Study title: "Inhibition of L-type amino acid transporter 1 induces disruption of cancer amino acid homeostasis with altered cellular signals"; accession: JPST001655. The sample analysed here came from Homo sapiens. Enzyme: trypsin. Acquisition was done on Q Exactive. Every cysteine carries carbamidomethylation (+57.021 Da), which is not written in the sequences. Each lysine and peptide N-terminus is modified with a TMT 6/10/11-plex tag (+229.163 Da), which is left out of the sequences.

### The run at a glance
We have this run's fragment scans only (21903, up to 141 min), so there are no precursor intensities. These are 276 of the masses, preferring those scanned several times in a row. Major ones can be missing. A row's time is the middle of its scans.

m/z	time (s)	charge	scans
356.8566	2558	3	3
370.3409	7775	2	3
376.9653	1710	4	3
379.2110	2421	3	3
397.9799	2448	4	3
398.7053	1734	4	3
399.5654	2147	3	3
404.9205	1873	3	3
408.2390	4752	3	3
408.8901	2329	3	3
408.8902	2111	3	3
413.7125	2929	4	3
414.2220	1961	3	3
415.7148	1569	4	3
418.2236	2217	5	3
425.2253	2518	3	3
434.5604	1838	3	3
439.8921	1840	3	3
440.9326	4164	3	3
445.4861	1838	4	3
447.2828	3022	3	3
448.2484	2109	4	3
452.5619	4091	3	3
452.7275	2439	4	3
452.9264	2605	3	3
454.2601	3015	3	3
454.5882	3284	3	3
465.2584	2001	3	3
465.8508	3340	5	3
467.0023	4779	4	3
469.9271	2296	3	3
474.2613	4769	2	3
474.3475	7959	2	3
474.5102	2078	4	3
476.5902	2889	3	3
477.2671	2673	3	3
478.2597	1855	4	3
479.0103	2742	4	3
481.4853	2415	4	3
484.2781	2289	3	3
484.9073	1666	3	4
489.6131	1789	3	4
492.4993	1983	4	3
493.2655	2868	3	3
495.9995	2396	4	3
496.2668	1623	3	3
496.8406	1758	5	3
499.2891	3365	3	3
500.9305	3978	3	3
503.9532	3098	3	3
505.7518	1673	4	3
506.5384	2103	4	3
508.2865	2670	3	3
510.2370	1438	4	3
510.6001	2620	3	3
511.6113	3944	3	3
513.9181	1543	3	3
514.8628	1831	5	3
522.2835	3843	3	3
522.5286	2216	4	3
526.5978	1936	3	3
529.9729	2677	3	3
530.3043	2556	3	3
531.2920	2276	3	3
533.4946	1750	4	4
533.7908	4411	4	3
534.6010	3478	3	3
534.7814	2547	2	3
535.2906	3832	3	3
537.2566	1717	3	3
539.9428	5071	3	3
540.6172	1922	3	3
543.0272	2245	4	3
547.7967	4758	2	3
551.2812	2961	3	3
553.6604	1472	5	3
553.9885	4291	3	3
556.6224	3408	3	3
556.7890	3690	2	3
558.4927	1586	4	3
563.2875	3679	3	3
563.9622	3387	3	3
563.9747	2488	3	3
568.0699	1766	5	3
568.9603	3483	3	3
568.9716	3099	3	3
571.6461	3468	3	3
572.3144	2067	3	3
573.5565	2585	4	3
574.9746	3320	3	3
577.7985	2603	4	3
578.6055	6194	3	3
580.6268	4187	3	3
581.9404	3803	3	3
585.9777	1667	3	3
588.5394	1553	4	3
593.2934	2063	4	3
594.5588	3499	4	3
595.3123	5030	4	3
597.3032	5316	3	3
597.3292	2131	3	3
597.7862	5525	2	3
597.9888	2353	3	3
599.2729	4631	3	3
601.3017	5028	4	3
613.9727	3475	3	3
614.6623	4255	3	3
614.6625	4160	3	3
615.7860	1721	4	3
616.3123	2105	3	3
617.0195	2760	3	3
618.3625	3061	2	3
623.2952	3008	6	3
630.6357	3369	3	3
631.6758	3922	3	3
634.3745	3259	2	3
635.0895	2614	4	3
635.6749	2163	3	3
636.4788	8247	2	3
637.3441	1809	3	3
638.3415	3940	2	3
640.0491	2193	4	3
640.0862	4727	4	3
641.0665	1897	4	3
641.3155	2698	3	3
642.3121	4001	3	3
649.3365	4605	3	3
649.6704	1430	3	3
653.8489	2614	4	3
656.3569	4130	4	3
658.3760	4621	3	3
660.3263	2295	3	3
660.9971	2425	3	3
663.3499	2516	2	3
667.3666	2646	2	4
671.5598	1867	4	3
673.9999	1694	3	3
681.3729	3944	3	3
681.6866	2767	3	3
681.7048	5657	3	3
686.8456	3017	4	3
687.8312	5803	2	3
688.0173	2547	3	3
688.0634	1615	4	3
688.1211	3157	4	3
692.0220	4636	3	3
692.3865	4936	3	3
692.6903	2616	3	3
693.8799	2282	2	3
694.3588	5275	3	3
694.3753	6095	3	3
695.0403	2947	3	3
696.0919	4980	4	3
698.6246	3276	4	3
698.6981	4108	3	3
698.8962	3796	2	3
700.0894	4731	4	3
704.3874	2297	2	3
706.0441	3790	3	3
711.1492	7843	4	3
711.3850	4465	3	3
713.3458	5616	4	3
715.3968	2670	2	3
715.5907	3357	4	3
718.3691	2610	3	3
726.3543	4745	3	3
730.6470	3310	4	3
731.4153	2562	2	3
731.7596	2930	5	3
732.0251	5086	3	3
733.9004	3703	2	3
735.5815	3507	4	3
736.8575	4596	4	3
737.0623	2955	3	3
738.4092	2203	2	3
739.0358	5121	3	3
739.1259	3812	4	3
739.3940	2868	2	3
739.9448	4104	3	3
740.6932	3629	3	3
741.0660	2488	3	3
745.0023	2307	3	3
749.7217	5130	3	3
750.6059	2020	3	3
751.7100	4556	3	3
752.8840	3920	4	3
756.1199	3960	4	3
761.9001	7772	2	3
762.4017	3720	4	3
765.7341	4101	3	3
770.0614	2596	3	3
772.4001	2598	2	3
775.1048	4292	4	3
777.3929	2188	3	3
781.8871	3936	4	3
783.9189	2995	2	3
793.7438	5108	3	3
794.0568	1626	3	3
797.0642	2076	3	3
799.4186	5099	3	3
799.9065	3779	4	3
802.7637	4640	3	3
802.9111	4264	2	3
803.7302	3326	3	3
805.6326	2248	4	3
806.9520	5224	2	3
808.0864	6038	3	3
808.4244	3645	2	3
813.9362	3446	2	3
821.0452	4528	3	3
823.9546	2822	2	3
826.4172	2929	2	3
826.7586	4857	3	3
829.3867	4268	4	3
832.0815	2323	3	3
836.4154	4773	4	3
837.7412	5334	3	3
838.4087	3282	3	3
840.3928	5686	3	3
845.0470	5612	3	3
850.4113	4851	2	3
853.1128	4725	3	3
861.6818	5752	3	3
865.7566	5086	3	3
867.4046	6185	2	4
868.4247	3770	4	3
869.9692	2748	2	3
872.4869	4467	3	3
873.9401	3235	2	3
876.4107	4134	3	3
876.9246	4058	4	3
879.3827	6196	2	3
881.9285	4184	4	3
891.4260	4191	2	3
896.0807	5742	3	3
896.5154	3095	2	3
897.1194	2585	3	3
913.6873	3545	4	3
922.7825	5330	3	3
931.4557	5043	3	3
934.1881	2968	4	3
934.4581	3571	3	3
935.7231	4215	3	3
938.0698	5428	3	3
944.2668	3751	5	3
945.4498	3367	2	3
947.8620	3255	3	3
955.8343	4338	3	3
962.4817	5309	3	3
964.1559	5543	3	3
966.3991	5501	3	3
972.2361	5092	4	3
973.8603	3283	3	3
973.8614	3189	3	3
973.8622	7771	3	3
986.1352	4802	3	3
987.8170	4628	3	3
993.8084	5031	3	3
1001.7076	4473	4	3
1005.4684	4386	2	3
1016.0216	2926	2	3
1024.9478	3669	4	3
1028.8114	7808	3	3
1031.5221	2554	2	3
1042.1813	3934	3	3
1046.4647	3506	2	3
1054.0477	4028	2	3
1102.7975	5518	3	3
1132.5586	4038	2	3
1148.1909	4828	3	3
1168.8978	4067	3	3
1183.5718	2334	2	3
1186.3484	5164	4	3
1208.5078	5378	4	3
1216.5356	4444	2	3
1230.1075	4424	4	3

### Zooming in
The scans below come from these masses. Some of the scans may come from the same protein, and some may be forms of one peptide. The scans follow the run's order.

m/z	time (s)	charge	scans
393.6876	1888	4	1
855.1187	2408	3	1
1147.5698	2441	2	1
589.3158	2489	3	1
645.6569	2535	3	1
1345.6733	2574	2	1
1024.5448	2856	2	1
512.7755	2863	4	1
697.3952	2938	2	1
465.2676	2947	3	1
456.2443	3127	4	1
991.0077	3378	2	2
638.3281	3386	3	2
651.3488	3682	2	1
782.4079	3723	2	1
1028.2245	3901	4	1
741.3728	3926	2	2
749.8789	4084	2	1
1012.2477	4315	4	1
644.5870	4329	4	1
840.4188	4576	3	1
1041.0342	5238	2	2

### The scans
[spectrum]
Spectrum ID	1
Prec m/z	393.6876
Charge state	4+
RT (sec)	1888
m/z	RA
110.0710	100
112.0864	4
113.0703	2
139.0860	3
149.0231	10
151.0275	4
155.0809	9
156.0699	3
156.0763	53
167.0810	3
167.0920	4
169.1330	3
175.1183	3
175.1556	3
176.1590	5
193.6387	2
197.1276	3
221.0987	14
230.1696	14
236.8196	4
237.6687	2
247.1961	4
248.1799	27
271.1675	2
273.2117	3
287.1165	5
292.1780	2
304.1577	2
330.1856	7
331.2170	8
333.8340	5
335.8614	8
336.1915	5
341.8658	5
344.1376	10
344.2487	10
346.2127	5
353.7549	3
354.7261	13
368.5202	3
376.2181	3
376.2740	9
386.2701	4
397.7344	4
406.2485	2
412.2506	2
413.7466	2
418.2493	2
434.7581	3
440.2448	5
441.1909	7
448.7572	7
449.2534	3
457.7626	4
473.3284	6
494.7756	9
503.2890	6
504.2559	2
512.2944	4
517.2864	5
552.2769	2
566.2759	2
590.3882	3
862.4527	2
Peak annotations: y1 = 156.08, y2 = 287.12, y3 = 344.14, y4 = 441.19, y4(2+) = 221.10, b1 = 386.27, b1(2+) = 193.64, b7(2+) = 566.28, b4-H3PO4(2+) = 354.73, b6-H3PO4(2+) = 448.76, b7-H3PO4(2+) = 517.29, internal PG = 155.08, imm H = 110.07, imm R-NH3 = 112.09, cleaved tag = 230.17
Leading candidate: RRPS[+79.9663]MGHPGMH
Estimated probability: 99%

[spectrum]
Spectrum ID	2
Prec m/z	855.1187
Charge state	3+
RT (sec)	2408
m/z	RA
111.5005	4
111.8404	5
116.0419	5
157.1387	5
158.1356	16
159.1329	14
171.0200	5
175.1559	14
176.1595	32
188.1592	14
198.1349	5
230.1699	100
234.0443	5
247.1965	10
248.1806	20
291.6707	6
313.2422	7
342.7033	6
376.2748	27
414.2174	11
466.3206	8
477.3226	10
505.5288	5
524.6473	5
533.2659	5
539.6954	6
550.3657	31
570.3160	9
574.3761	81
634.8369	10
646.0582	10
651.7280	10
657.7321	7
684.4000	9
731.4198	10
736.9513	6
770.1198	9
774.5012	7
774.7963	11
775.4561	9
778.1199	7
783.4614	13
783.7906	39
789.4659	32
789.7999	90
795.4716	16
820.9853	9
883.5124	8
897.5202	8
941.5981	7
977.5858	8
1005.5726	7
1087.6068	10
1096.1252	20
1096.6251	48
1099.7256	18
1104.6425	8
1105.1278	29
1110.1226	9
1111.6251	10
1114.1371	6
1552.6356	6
Peak annotations: y1 = 376.27, y2 = 477.32, y3 = 574.38, y4(2+) = 466.32, y6 = 1099.73, y6(2+) = 550.37, y10(2+) = 736.95, y12-H3PO4(2+) = 820.99, b2-H3PO4 = 414.22, b3-H3PO4 = 570.32, cleaved tag = 230.17
Leading candidate: S[+79.9663]DRRS[+79.9663]VASSQPAKPTK with an M+1 precursor
Estimated probability: 40%
Alternatives: S[+79.9663]DRRSVAS[+79.9663]SQPAKPTK with an M+1 precursor (25%); S[+79.9663]DRRSVASS[+79.9663]QPAKPTK with an M+1 precursor (20%); SDRRSVAS[+79.9663]S[+79.9663]QPAKPTK with an M+1 precursor (5%)
Same sequence; the site is what is uncertain.

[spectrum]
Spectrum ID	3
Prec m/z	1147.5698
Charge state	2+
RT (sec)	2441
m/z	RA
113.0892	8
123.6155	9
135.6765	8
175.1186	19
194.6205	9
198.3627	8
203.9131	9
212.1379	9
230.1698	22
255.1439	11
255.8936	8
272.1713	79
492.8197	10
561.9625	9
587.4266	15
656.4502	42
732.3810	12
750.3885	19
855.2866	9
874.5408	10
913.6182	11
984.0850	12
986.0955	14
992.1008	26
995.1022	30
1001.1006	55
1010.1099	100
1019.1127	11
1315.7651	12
Peak annotations: y1 = 175.12, y2 = 272.17, b1 = 587.43, y2-NH3 = 255.14, cleaved tag = 230.17
Leading candidate: KDHPDY[+79.9663]KY[+79.9663]QPR
Estimated probability: 50%

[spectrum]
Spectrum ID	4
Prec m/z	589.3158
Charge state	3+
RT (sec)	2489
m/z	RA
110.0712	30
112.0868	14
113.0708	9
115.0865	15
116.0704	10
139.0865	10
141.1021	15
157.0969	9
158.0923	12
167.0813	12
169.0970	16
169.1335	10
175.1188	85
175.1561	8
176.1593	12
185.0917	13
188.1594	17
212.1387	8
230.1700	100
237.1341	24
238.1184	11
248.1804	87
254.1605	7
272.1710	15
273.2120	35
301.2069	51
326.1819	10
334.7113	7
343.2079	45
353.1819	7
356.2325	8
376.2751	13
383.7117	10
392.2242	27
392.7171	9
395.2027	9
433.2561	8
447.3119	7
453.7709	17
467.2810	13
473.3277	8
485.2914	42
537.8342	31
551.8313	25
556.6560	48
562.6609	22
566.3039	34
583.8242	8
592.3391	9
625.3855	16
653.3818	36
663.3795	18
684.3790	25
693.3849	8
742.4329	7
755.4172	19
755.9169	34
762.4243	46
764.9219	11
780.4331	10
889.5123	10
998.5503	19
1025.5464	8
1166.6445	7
Peak annotations: y1 = 175.12, y3 = 343.21, b1 = 301.21, b3 = 485.29, b5 = 653.38, b7(2+) = 453.77, b9(2+) = 551.83, y1-NH3 = 158.09, y3-NH3 = 326.18, y6-H3PO4 = 566.30, y8-H3PO4 = 762.42, y12-H3PO4(2+) = 592.34, y14-H3PO4(2+) = 684.38, b3-H2O = 467.28, b7-NH3 = 889.51, b12-H3PO4(2+) = 663.38, a1 = 273.21, a5 = 625.39, parent-H3PO4(3+) = 556.66, internal PA-CO = 141.10, internal PS-CO = 157.10, internal PS-H2O = 167.08, internal PA = 169.10, internal PS = 185.09, internal PR = 254.16, internal PSPA = 353.18, imm R-NH3 = 112.09, cleaved tag = 230.17
Leading candidate: APSPAPRPVPGS[+79.9663]PAR
Estimated probability: 99%

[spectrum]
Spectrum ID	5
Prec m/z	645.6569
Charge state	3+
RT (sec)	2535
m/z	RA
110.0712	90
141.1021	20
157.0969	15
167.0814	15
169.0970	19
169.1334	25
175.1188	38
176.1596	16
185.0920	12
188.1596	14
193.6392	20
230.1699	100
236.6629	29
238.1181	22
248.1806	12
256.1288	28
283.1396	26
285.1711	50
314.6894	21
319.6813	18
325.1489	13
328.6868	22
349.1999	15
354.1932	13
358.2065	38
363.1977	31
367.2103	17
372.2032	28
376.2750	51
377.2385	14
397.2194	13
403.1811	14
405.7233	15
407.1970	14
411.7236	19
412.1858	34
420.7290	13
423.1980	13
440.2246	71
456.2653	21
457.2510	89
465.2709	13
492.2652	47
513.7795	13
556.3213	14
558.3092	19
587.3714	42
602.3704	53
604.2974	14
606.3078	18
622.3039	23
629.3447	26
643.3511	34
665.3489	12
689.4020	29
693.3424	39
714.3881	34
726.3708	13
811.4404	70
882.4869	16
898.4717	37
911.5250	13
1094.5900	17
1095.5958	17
Peak annotations: y1 = 175.12, y4 = 457.25, y5 = 556.32, y6 = 643.35, y7 = 714.39, y8 = 811.44, y9 = 898.47, y11 = 1094.59, b1(2+) = 193.64, y4-NH3 = 440.22, y8-H2O(2+) = 397.22, y15-H3PO4(2+) = 726.37, b3-H3PO4(2+) = 285.17, b4-H3PO4(2+) = 328.69, b5-H3PO4(2+) = 372.20, b5-H2O(2+) = 412.19, b6-H3PO4(2+) = 420.73, b8-H3PO4(2+) = 513.78, internal SPA-H2O = 238.12, internal SPA = 256.13, internal PGQ = 283.14, cleaved tag = 230.17, y11 iso1 = 1095.60
Leading candidate: RNS[+79.9663]SSPVSPASVPGQR
Estimated probability: 90%
Alternatives: RNSS[+79.9663]SPVSPASVPGQR (5%)
Same sequence; the site is what is uncertain.

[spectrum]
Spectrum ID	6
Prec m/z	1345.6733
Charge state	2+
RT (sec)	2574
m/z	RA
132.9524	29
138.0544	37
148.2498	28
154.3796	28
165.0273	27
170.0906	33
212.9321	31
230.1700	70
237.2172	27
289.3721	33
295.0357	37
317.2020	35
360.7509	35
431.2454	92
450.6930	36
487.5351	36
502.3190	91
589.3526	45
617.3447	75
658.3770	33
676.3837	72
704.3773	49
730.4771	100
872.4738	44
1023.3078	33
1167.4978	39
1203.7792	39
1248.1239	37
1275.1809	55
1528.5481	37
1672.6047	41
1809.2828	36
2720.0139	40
Peak annotations: y4 = 730.48, b1 = 317.20, b2 = 431.25, b4 = 617.34, b5 = 704.38, b7 = 872.47, a3 = 502.32, a4 = 589.35, a5 = 676.38, cleaved tag = 230.17
Leading candidate: SNVSSPAT[+79.9663]PTASSSSSTTPTRK with an M+1 precursor
Estimated probability: 75%

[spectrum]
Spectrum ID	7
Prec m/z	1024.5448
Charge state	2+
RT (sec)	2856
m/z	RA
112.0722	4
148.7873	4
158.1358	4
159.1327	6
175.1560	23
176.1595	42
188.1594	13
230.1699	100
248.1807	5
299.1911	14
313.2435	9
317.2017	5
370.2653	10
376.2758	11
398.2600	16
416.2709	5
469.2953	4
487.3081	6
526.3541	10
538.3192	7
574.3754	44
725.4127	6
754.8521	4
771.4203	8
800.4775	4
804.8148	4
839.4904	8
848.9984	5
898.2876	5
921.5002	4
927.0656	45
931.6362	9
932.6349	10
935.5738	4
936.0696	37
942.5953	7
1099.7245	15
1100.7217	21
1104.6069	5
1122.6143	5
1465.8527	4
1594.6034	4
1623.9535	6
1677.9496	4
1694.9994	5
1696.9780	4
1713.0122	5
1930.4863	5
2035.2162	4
Peak annotations: y1 = 376.28, y3 = 574.38, y4 = 931.64, y6 = 1099.72, b1 = 317.20, b2 = 416.27, b3 = 487.31, b2-H2O = 398.26, b3-H2O = 469.30, cleaved tag = 230.17, y4 iso1 = 932.63
Leading candidate: SVAS[+79.9663]S[+79.9663]QPAKPTK
Estimated probability: 85%
Alternatives: S[+79.9663]VAS[+79.9663]SQPAKPTK (5%); S[+79.9663]VASS[+79.9663]QPAKPTK (5%)
Same sequence; the site is what is uncertain.

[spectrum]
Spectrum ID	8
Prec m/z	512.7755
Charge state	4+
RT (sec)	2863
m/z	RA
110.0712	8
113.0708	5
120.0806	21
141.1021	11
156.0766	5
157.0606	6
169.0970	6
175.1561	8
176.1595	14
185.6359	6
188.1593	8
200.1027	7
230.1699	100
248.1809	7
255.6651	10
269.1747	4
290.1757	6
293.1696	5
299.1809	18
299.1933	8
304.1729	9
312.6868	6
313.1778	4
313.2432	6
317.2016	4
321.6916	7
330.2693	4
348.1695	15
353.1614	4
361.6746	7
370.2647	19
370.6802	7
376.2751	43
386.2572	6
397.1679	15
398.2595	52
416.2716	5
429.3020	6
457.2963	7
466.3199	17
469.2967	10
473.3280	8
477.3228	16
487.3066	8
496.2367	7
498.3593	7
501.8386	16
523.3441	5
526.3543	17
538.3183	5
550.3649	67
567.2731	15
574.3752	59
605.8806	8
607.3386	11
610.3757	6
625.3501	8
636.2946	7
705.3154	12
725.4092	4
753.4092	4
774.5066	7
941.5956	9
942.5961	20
Peak annotations: y1 = 376.28, y2 = 477.32, y3 = 574.38, y4(2+) = 466.32, y5(2+) = 501.84, y6(2+) = 550.36, b1 = 397.17, b2 = 496.24, b3 = 567.27, y7-NH3(2+) = 605.88, b2-H3PO4 = 398.26, b3-H3PO4 = 469.30, b4-H3PO4 = 636.29, internal PAK = 526.35, cleaved tag = 230.17
Leading candidate: S[+79.9663]VAS[+79.9663]SQPAKPTK
Estimated probability: 75%
Alternatives: S[+79.9663]VASS[+79.9663]QPAKPTK (20%)
Same sequence; the site is what is uncertain.

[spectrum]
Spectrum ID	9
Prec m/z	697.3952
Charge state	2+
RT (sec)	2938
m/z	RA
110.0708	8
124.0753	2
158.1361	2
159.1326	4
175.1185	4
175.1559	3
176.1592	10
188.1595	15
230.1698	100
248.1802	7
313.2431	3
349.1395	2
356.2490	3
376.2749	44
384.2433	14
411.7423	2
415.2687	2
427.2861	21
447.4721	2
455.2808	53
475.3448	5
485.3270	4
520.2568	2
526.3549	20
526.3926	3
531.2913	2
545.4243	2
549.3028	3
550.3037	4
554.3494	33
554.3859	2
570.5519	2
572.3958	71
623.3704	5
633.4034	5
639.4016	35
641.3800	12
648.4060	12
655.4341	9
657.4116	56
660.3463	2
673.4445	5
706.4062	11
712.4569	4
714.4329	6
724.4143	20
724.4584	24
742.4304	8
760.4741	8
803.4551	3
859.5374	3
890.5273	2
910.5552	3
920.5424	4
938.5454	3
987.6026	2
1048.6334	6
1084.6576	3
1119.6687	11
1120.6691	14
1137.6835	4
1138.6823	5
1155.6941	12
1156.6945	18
Peak annotations: y1 = 376.27, y2 = 475.34, y3 = 572.40, b2 = 384.24, b3 = 455.28, b4 = 554.35, b5 = 641.38, y3-H2O = 554.39, y4-H3PO4 = 655.43, b5-H2O = 623.37, b6-H3PO4 = 724.41, b8-H3PO4 = 920.54, a2 = 356.25, a3 = 427.29, a4 = 526.35, parent-H3PO4(2+) = 648.41, cleaved tag = 230.17
Leading candidate: PGAVST[+79.9663]PVK
Estimated probability: 90%
Alternatives: PGAVS[+79.9663]TPVK (10%)
Same sequence; the site is what is uncertain.

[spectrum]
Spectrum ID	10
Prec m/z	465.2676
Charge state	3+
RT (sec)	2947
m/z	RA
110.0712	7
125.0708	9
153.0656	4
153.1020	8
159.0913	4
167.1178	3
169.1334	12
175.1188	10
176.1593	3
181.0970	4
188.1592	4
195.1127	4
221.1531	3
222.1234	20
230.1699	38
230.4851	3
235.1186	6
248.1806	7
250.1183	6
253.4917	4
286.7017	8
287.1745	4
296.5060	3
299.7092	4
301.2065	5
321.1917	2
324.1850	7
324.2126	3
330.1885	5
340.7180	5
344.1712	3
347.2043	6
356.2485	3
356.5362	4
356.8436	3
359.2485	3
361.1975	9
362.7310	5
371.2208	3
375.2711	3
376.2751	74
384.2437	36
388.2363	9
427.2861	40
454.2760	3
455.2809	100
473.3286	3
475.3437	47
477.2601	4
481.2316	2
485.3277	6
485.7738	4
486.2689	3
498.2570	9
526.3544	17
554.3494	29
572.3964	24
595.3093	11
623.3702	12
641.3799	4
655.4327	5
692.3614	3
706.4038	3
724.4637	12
The same neutral mass as scan 9, at another charge and at about the same time. Shared peaks include scan 9's b2, b3, b4, b5, y1, y2 and y3.
Peak annotations: y1 = 376.28, y2 = 475.34, y3 = 572.40, y3(2+) = 286.70, b2 = 384.24, b3 = 455.28, b4 = 554.35, b5 = 641.38, y1-NH3 = 359.25, y4-H3PO4 = 655.43, b5-H2O = 623.37, a2 = 356.25, a3 = 427.29, a4 = 526.35, cleaved tag = 230.17
Leading candidate: PGAVST[+79.9663]PVK
Estimated probability: 98%

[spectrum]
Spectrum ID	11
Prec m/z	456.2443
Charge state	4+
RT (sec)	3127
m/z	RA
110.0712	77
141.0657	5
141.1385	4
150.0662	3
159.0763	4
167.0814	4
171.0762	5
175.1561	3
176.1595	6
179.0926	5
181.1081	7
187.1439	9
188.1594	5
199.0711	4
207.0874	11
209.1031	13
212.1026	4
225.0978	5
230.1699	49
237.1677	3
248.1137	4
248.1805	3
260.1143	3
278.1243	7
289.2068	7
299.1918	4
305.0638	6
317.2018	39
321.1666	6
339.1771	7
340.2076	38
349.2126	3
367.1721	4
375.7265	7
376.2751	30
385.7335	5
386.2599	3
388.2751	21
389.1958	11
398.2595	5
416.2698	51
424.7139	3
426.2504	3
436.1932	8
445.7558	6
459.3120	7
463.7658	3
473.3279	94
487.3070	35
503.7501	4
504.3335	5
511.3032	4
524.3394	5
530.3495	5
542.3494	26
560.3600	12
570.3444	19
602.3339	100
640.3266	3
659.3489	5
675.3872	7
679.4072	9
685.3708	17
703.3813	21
Peak annotations: y1 = 376.28, y2 = 473.33, y2(2+) = 237.17, y3 = 640.33, y4(2+) = 389.20, y5(2+) = 424.71, y7(2+) = 503.75, b1 = 317.20, b2 = 416.27, b3 = 487.31, b4 = 602.33, b5 = 703.38, y3-H3PO4 = 542.35, y4-H3PO4 = 679.41, y4-H3PO4(2+) = 340.21, y5-H3PO4(2+) = 375.73, y6-H3PO4(2+) = 426.25, y8-H3PO4(2+) = 511.30, b2-H2O = 398.26, b5-H2O = 685.37, a1 = 289.21, a2 = 388.28, a3 = 459.31, a5 = 675.39, internal GT-H2O = 141.07, internal GT = 159.08, internal AH-CO = 181.11, internal AH = 209.10, internal HS[+79.9663] = 305.06, internal GTAH = 367.17, imm H = 110.07, cleaved tag = 230.17
Leading candidate: SVADTLGTAHS[+79.9663]PK
Estimated probability: 99%

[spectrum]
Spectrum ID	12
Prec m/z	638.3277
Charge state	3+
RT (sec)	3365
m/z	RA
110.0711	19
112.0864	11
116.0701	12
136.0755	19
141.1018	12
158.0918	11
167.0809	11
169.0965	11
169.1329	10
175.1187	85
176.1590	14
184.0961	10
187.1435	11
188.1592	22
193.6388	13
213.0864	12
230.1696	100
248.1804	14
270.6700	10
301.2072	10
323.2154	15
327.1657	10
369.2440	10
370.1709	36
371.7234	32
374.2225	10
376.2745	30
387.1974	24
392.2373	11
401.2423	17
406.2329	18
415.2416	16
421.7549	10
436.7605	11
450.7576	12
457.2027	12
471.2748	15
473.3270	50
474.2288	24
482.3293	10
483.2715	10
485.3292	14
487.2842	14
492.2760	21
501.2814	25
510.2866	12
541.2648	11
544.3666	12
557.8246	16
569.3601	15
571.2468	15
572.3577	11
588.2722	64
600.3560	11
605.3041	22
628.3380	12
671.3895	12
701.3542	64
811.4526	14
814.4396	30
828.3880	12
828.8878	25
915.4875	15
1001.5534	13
Peak annotations: y1 = 175.12, y3 = 387.20, y4 = 474.23, y5 = 588.27, y6 = 701.35, y7 = 814.44, y8 = 915.49, b1(2+) = 193.64, y1-NH3 = 158.09, y3-NH3 = 370.17, y4-NH3 = 457.20, y5-NH3 = 571.25, b2-NH3 = 482.33, b3-NH3 = 569.36, b5-H3PO4(2+) = 371.72, b6-H3PO4(2+) = 415.24, b7-H3PO4(2+) = 450.76, b8-H3PO4 = 1001.55, b8-H3PO4(2+) = 501.28, b8-H2O(2+) = 541.26, b9-H3PO4(2+) = 557.82, b11-H3PO4(2+) = 671.39, internal PD = 213.09, imm R-NH3 = 112.09, cleaved tag = 230.17
Leading candidate: RLSSS[+79.9663]SATLLNSPDR
Estimated probability: 55%
Alternatives: RLSS[+79.9663]SSATLLNSPDR (30%); RLS[+79.9663]SSSATLLNSPDR (10%); RLSSSS[+79.9663]ATLLNSPDR (5%)
Same sequence; the site is what is uncertain.

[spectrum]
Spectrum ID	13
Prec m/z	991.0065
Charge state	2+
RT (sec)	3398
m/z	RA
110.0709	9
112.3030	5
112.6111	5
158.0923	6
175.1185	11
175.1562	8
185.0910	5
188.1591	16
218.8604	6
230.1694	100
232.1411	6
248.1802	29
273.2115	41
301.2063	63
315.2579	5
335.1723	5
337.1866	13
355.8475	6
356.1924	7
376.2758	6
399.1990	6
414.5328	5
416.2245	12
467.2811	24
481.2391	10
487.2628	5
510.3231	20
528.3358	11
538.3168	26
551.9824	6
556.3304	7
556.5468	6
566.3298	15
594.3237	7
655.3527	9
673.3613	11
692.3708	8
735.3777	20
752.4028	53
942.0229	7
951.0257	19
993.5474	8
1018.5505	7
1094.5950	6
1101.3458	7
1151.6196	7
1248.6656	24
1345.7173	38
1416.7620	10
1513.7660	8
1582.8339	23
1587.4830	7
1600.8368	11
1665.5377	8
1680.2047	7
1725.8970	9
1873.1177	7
Peak annotations: y1 = 175.12, y2 = 232.14, y4 = 416.22, y5 = 487.26, y7 = 655.35, y8 = 752.40, y11 = 993.55, y12 = 1094.60, y13 = 1151.62, y14 = 1248.67, y15 = 1345.72, y15(2+) = 673.36, y16 = 1416.76, b1 = 301.21, y1-NH3 = 158.09, y4-NH3 = 399.20, y8-NH3 = 735.38, y18-H3PO4 = 1582.83, b3-H3PO4 = 467.28, b4-H3PO4 = 538.32, b10-H3PO4 = 1018.55, a1 = 273.21, parent-H3PO4(2+) = 942.02, internal PS = 185.09, internal PPAA = 337.19, internal PPGTGA = 481.24, cleaved tag = 230.17
Leading candidate: APS[+79.9663]APPGTGALPPAAPSGR
Estimated probability: 99%

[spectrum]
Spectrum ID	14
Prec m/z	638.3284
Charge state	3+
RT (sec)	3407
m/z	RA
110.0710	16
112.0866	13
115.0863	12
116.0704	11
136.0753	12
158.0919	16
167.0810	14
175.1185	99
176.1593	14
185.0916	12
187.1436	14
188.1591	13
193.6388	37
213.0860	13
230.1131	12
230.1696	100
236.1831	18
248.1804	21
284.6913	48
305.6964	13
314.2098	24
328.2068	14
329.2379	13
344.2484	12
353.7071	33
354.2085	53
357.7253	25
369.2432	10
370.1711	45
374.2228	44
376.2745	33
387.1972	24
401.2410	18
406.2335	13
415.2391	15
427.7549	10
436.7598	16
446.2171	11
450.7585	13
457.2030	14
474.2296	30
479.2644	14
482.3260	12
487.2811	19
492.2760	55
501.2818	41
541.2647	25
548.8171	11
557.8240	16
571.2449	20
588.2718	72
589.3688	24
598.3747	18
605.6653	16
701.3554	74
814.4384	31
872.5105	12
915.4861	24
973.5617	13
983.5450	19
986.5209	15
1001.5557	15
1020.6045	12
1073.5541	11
Peak annotations: y1 = 175.12, y3 = 387.20, y4 = 474.23, y5 = 588.27, y6 = 701.36, y7 = 814.44, y8 = 915.49, y9 = 986.52, y10 = 1073.55, b1(2+) = 193.64, y1-NH3 = 158.09, y3-NH3 = 370.17, y4-NH3 = 457.20, y5-NH3 = 571.24, b2-NH3 = 482.33, b3-H3PO4(2+) = 284.69, b4-H3PO4(2+) = 328.21, b6-H3PO4(2+) = 415.24, b7-H3PO4(2+) = 450.76, b8-H3PO4 = 1001.56, b8-H3PO4(2+) = 501.28, b8-H2O(2+) = 541.26, b9-H3PO4(2+) = 557.82, parent-H3PO4(3+) = 605.67, internal SP-H2O = 167.08, internal SP = 185.09, internal PD = 213.09, imm R-NH3 = 112.09, cleaved tag = 230.17
Leading candidate: RLS[+79.9663]SSSATLLNSPDR
Estimated probability: 95%

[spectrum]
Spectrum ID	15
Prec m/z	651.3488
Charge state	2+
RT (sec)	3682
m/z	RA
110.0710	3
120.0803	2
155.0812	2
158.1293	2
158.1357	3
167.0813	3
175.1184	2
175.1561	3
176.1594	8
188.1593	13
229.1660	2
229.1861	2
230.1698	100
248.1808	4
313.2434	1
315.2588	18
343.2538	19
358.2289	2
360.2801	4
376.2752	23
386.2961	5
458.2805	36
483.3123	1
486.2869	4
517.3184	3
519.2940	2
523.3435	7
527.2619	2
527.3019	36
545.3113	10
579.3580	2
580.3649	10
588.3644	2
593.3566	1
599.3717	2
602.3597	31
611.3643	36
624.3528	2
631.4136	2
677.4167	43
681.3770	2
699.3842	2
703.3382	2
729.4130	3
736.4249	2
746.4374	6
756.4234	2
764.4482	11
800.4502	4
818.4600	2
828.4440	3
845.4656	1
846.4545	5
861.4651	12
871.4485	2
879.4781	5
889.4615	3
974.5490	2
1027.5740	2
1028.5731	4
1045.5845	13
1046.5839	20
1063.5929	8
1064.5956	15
Peak annotations: y1 = 376.28, y2 = 523.34, y3 = 580.36, y4 = 677.42, b1 = 343.25, b2 = 458.28, y5-H3PO4 = 746.44, y6-H3PO4 = 861.47, b3-H3PO4 = 527.30, b4-H3PO4 = 624.35, b5-H3PO4 = 681.38, b6-H3PO4 = 828.44, a1 = 315.26, parent-H3PO4(2+) = 602.36, internal PG = 155.08, imm F = 120.08, cleaved tag = 230.17
Leading candidate: IDS[+79.9663]PGFK
Estimated probability: 99%

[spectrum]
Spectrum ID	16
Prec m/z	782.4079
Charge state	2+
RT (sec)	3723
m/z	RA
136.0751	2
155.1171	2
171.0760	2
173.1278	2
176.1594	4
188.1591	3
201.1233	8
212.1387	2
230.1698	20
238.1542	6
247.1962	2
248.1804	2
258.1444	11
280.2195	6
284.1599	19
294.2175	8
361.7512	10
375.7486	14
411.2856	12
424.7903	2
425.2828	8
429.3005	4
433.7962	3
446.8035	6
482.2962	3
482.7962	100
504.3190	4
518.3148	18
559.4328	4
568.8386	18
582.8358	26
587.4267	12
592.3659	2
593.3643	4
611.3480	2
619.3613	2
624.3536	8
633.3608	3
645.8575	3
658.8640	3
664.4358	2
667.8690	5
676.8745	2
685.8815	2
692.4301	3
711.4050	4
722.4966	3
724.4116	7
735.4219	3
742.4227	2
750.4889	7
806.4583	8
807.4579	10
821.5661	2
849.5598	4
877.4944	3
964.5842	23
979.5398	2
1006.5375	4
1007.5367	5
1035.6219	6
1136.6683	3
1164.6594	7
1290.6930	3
Peak annotations: b1 = 587.43, b2 = 750.49, b3 = 849.56, b4 = 964.58, b4(2+) = 482.80, b5 = 1035.62, b5(2+) = 518.31, b6 = 1164.66, b6(2+) = 582.84, b7(2+) = 633.36, y2-H3PO4 = 201.12, b7-H2O(2+) = 624.35, b8-H3PO4(2+) = 667.87, a1 = 559.43, a2 = 722.50, a3 = 821.57, a6 = 1136.67, imm Y = 136.08, cleaved tag = 230.17
Leading candidate: KYVDAETS[+79.9663]L
Estimated probability: 60%
Alternatives: KYVDAET[+79.9663]SL (35%)
Same sequence; the site is what is uncertain.

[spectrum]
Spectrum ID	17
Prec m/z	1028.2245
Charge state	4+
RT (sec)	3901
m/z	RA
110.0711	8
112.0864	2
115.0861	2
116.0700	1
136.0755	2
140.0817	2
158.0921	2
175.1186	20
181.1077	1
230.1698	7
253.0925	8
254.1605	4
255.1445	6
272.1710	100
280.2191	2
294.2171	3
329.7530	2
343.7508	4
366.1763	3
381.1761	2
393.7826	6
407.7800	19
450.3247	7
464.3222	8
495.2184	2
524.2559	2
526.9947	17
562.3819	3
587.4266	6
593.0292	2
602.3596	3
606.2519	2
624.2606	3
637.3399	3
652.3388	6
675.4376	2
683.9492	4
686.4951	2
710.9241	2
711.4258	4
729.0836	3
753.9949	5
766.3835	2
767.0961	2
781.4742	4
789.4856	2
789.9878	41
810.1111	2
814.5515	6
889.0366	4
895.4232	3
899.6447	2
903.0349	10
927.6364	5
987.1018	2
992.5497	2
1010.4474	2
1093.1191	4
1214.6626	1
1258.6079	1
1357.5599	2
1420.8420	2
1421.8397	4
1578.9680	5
Peak annotations: y1 = 175.12, y2 = 272.17, y4 = 524.26, y5 = 637.34, y6 = 766.38, y7 = 895.42, y8 = 1010.45, b1 = 587.43, b1(2+) = 294.22, b2 = 686.50, b2(2+) = 343.75, b3 = 814.55, b3(2+) = 407.78, b4 = 927.64, b4(2+) = 464.32, b6(2+) = 562.38, b8(2+) = 683.95, b10 = 1578.97, b10(2+) = 789.99, b10(3+) = 526.99, b12(2+) = 903.03, b12(3+) = 602.36, y1-NH3 = 158.09, y2-H2O = 254.16, y2-NH3 = 255.14, y11-H3PO4 = 1357.56, b8-NH3(2+) = 675.44, b10-NH3(2+) = 781.47, b16-H3PO4(2+) = 1093.12, b18-H3PO4(2+) = 1214.66, a4 = 899.64, internal HD = 253.09, internal IHD = 366.18, internal EIHD = 495.22, internal PVSRPD = 652.34, imm H = 110.07, imm R-NH3 = 112.09, imm Y = 136.08, cleaved tag = 230.17
Leading candidate: KVQIPVSRPDPEPVS[+79.9663]DNEEDS[+79.9663]YDEEIHDPR
Estimated probability: 90%
Alternatives: KVQIPVSRPDPEPVS[+79.9663]DNEEDSY[+79.9663]DEEIHDPR (5%)
Same sequence; the site is what is uncertain.

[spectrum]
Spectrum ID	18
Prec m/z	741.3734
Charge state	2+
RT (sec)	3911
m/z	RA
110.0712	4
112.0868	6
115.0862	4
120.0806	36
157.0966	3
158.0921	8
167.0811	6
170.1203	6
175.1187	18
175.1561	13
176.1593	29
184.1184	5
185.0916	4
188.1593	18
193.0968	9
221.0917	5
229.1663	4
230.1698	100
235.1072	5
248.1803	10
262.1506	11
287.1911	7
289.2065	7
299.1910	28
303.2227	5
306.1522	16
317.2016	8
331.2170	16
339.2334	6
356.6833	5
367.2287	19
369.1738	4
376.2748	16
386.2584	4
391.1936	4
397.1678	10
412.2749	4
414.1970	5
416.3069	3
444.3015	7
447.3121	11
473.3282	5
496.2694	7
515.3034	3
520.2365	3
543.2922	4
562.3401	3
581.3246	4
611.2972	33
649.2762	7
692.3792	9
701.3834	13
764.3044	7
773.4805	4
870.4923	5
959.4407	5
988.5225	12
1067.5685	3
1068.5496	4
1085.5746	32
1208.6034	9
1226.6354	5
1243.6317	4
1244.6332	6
Peak annotations: y1 = 175.12, y9 = 988.52, y10 = 1085.57, y10(2+) = 543.29, b1 = 397.17, y1-NH3 = 158.09, y10-H2O = 1067.57, y10-NH3 = 1068.55, a1 = 369.17, parent-H3PO4(2+) = 692.38, imm R-NH3 = 112.09, cleaved tag = 230.17
Leading candidate: S[+79.9663]PPSVQSLAMR
Estimated probability: 90%

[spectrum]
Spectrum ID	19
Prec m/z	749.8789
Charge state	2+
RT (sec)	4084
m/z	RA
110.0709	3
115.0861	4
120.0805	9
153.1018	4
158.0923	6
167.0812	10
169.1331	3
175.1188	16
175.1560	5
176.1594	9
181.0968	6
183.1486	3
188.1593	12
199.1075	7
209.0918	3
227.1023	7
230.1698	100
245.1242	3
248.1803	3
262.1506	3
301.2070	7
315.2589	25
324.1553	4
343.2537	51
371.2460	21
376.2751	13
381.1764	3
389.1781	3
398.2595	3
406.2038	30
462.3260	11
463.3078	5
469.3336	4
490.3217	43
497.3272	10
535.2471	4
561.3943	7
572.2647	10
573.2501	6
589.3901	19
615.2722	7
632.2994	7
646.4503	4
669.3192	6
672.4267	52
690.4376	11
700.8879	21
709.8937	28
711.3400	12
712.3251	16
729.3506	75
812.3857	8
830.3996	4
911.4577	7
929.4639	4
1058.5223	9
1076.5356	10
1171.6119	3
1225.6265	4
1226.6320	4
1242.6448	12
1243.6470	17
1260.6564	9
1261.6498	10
Peak annotations: y1 = 175.12, y2 = 262.15, y4 = 406.20, y5 = 535.25, y6 = 632.30, y7 = 729.35, b1 = 343.25, b2 = 490.32, b3 = 589.39, y1-NH3 = 158.09, y2-NH3 = 245.12, y4-NH3 = 389.18, y6-NH3 = 615.27, y7-H2O = 711.34, y7-NH3 = 712.33, y8-H3PO4 = 812.39, y9-H3PO4 = 911.46, y10-H3PO4 = 1058.52, b4-H3PO4 = 672.43, a1 = 315.26, a2 = 462.33, a3 = 561.39, parent-H3PO4(2+) = 700.89, internal PE-CO = 199.11, internal PE-H2O = 209.09, internal PE = 227.10, internal PPE = 324.16, internal PPEG = 381.18, imm F = 120.08, cleaved tag = 230.17
Leading candidate: LFVT[+79.9663]PPEGSSR
Estimated probability: 99%

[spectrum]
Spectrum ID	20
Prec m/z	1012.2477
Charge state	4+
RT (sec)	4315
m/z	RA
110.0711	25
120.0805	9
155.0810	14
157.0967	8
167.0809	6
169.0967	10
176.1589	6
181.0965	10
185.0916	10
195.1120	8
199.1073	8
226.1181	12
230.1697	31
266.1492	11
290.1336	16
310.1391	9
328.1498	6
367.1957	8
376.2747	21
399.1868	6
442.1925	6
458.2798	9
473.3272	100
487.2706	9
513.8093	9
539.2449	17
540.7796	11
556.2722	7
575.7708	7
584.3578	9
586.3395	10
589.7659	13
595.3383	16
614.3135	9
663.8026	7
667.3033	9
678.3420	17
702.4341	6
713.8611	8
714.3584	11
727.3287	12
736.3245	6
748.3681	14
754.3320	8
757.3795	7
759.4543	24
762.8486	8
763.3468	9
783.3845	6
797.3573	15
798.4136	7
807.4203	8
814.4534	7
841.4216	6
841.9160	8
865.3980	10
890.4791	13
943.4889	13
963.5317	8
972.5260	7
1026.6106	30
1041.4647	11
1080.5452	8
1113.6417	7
Peak annotations: y1 = 376.27, y2 = 473.33, y4 = 702.43, y5 = 759.45, y8 = 1026.61, y8(2+) = 513.81, y9 = 1113.64, y16(2+) = 890.48, b5 = 783.38, b7 = 1041.46, b8(2+) = 589.77, b10(2+) = 727.33, b11(2+) = 762.85, y3-NH3 = 584.36, b3-H3PO4 = 487.27, b4-H3PO4 = 586.34, b6-H3PO4 = 814.45, b7-H3PO4 = 943.49, b8-H3PO4 = 1080.55, b8-H3PO4(2+) = 540.78, b9-H3PO4(2+) = 614.31, b10-H3PO4(2+) = 678.34, b11-H3PO4(2+) = 713.86, b11-NH3(2+) = 754.33, b12-H3PO4(2+) = 757.38, b12-H2O(2+) = 797.36, internal PG = 155.08, internal SP-CO = 157.10, internal SP-H2O = 167.08, internal AP = 169.10, internal PT-H2O = 181.10, internal SP = 185.09, internal PP = 195.11, internal PT = 199.11, internal QP = 226.12, internal APP = 266.15, internal PTE-H2O = 310.14, internal PTE = 328.15, internal PPAT = 367.20, internal PTEA = 399.19, internal PATGD = 442.19, internal PPATGD = 539.24, imm H = 110.07, imm F = 120.08, cleaved tag = 230.17, b11-H3PO4(2+) iso1 = 714.36, b11(2+) iso1 = 763.35
Leading candidate: TSS[+79.9663]VVEEHFQASVSPTEAAPPATGDQSPGLGTQPK
Estimated probability: 40%
Alternatives: TS[+79.9663]SVVEEHFQASVSPTEAAPPATGDQSPGLGTQPK (35%); T[+79.9663]SSVVEEHFQASVSPTEAAPPATGDQSPGLGTQPK (25%)
Same sequence; the site is what is uncertain.

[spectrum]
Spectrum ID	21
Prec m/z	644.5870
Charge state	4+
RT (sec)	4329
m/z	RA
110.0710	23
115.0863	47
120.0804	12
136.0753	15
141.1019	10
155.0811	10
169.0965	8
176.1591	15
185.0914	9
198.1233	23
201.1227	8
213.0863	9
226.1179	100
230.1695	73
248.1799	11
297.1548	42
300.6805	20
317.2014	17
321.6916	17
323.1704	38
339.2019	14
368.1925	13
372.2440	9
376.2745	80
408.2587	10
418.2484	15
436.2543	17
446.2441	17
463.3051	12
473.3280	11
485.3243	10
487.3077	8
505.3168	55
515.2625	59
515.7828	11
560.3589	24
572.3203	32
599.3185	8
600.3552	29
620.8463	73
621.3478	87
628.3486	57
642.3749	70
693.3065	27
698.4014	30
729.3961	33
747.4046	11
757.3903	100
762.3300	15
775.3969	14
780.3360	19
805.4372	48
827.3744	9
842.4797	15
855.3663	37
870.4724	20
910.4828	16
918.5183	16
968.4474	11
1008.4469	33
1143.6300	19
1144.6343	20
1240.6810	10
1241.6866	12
Peak annotations: y1 = 376.27, y2 = 505.32, y3 = 642.37, y3(2+) = 321.69, y4 = 805.44, y5 = 918.52, y7 = 1143.63, y7(2+) = 572.32, y8 = 1240.68, y8(2+) = 620.85, b1 = 317.20, b2 = 446.24, b5 = 855.37, b6 = 968.45, y2-H2O = 487.31, y11-NH3(2+) = 747.40, b3-H3PO4 = 515.26, b4-H3PO4 = 628.35, b5-H3PO4 = 757.39, b6-H3PO4 = 870.47, a2 = 418.25, a5 = 827.37, internal AP-CO = 141.10, internal AP = 169.10, internal PQ-CO = 198.12, internal PQ = 226.12, internal PQA = 297.15, internal PPQ = 323.17, internal LPQ = 339.20, internal PQAA = 368.19, internal PPQI = 436.25, internal PPQIY = 599.32, imm H = 110.07, imm Y = 136.08, cleaved tag = 230.17, y8(2+) iso1 = 621.35, y7 iso1 = 1144.63, y8 iso1 = 1241.69
Leading candidate: SES[+79.9663]LELPQAAPPQIYHEK
Estimated probability: 99%

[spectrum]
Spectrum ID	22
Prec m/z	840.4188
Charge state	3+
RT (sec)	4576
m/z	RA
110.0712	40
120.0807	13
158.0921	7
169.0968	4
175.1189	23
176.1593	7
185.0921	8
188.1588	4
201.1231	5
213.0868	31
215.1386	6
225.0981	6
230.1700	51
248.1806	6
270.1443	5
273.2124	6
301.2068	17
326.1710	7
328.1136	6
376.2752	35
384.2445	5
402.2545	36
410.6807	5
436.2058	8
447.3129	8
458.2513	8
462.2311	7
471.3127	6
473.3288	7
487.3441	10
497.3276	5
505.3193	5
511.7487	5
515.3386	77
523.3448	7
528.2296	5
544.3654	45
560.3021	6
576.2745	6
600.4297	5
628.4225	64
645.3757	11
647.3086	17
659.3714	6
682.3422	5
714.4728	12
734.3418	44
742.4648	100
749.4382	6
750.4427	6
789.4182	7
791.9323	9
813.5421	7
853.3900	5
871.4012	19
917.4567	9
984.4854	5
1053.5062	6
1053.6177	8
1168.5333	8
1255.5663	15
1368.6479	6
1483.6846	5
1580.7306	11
Peak annotations: y1 = 175.12, y4 = 462.23, y5 = 576.27, y6 = 647.31, y7 = 734.34, y8 = 871.40, y8(2+) = 436.21, y9 = 984.49, b1 = 301.21, b2 = 402.25, b3 = 515.34, b4 = 628.42, b5 = 742.46, b8 = 1053.62, y1-NH3 = 158.09, y8-H2O = 853.39, y10-H3PO4 = 1053.51, y11-H3PO4 = 1168.53, y12-H3PO4 = 1255.57, y13-H3PO4 = 1368.65, y14-H3PO4 = 1483.68, y15-H3PO4 = 1580.73, b2-H2O = 384.24, b3-H2O = 497.33, a1 = 273.21, a3 = 487.34, a4 = 600.43, a5 = 714.47, internal PD-CO = 185.09, internal LS = 201.12, internal PD = 213.09, internal TL = 215.14, internal HS = 225.10, internal PDL = 326.17, internal PDLSD = 528.23, imm H = 110.07, cleaved tag = 230.17
Leading candidate: ATLLNVPDLSDS[+79.9663]IHSANASER
Estimated probability: 95%

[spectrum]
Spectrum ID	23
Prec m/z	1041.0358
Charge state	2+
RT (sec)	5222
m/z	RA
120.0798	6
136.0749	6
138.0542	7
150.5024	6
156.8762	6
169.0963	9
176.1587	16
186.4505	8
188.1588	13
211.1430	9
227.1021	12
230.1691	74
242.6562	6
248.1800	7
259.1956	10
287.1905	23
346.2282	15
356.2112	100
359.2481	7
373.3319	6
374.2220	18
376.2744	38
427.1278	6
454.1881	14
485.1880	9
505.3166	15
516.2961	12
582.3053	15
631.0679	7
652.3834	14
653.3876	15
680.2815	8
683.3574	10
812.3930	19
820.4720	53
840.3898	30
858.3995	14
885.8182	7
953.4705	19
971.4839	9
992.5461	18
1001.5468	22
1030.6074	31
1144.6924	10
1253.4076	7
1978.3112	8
Peak annotations: y1 = 376.27, y2 = 505.32, y3 = 652.38, y5 = 820.47, y7 = 1030.61, b1 = 287.19, b2 = 454.19, b4 = 680.28, y1-NH3 = 359.25, b2-H3PO4 = 356.21, b4-H3PO4 = 582.31, b6-H3PO4 = 840.39, b7-H3PO4 = 953.47, a1 = 259.20, internal PA = 169.10, internal LP = 211.14, internal PE = 227.10, internal PEEE = 485.19, imm F = 120.08, cleaved tag = 230.17
Leading candidate: GS[+79.9663]PEEELPLPAFEK
Estimated probability: 99%

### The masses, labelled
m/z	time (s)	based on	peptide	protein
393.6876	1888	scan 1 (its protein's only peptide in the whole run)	RRPS[+79.9663]MGHPGMH	PRPF40A (rests on one peptide)
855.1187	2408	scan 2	S[+79.9663]DRRS[+79.9663]VASSQPAKPTK with an M+1 precursor (site uncertain)	TJP1
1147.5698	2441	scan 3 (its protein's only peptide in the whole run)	KDHPDY[+79.9663]KY[+79.9663]QPR (uncertain)	SOX10 (or a close relative), if the peptide is right (rests on one peptide)
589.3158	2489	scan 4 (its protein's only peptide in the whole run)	APSPAPRPVPGS[+79.9663]PAR	CROCC (rests on one peptide)
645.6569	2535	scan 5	RNS[+79.9663]SSPVSPASVPGQR (site uncertain)	IRF2BPL
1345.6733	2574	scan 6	SNVSSPAT[+79.9663]PTASSSSSTTPTRK with an M+1 precursor (uncertain)	TP53BP1, if the peptide is right
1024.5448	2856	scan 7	SVAS[+79.9663]S[+79.9663]QPAKPTK (site uncertain)	TJP1
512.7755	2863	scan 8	S[+79.9663]VAS[+79.9663]SQPAKPTK (site uncertain)	TJP1
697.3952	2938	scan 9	PGAVST[+79.9663]PVK (site uncertain)	TJP1
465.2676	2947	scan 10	PGAVST[+79.9663]PVK	TJP1
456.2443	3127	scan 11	SVADTLGTAHS[+79.9663]PK	IRF2BPL
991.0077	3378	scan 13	APS[+79.9663]APPGTGALPPAAPSGR	IRF2BPL
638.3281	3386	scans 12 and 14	RLS[+79.9663]SSSATLLNSPDR	MAP7
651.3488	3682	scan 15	IDS[+79.9663]PGFK	TJP1
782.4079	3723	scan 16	KYVDAETS[+79.9663]L (site uncertain)	SLC4A7
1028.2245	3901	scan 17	KVQIPVSRPDPEPVS[+79.9663]DNEEDS[+79.9663]YDEEIHDPR (site uncertain)	TJP1
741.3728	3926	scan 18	S[+79.9663]PPSVQSLAMR	EHMT2
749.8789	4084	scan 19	LFVT[+79.9663]PPEGSSR	MAP7
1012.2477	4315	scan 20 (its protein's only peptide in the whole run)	TSS[+79.9663]VVEEHFQASVSPTEAAPPATGDQSPGLGTQPK (site uncertain)	ZZEF1 (rests on one peptide)
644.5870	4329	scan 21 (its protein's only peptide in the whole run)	SES[+79.9663]LELPQAAPPQIYHEK	JOSD1 (rests on one peptide)
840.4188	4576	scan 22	ATLLNVPDLSDS[+79.9663]IHSANASER	TJP1
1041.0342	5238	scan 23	GS[+79.9663]PEEELPLPAFEK	TJAP1

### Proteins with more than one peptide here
- Scans 2, 7, 8, 9, 10, 15, 17 and 22: 6 peptides of Tight junction protein 1 (TJP1, Q07157). These scans cover residues 111-140, 171-186, 266-286, 349-357 and 910-916 of its 1748 residues.
- Scans 5, 11 and 13: 3 peptides of Probable E3 ubiquitin-protein ligase IRF2BPL (IRF2BPL, Q9H1B7). These scans cover residues 517-535, 629-641 and 655-670 of its 796 residues.
- Scans 12, 14 and 19: 2 peptides of Ensconsin (MAP7, Q14244). These scans cover residues 198-212 and 274-284 of its 749 residues.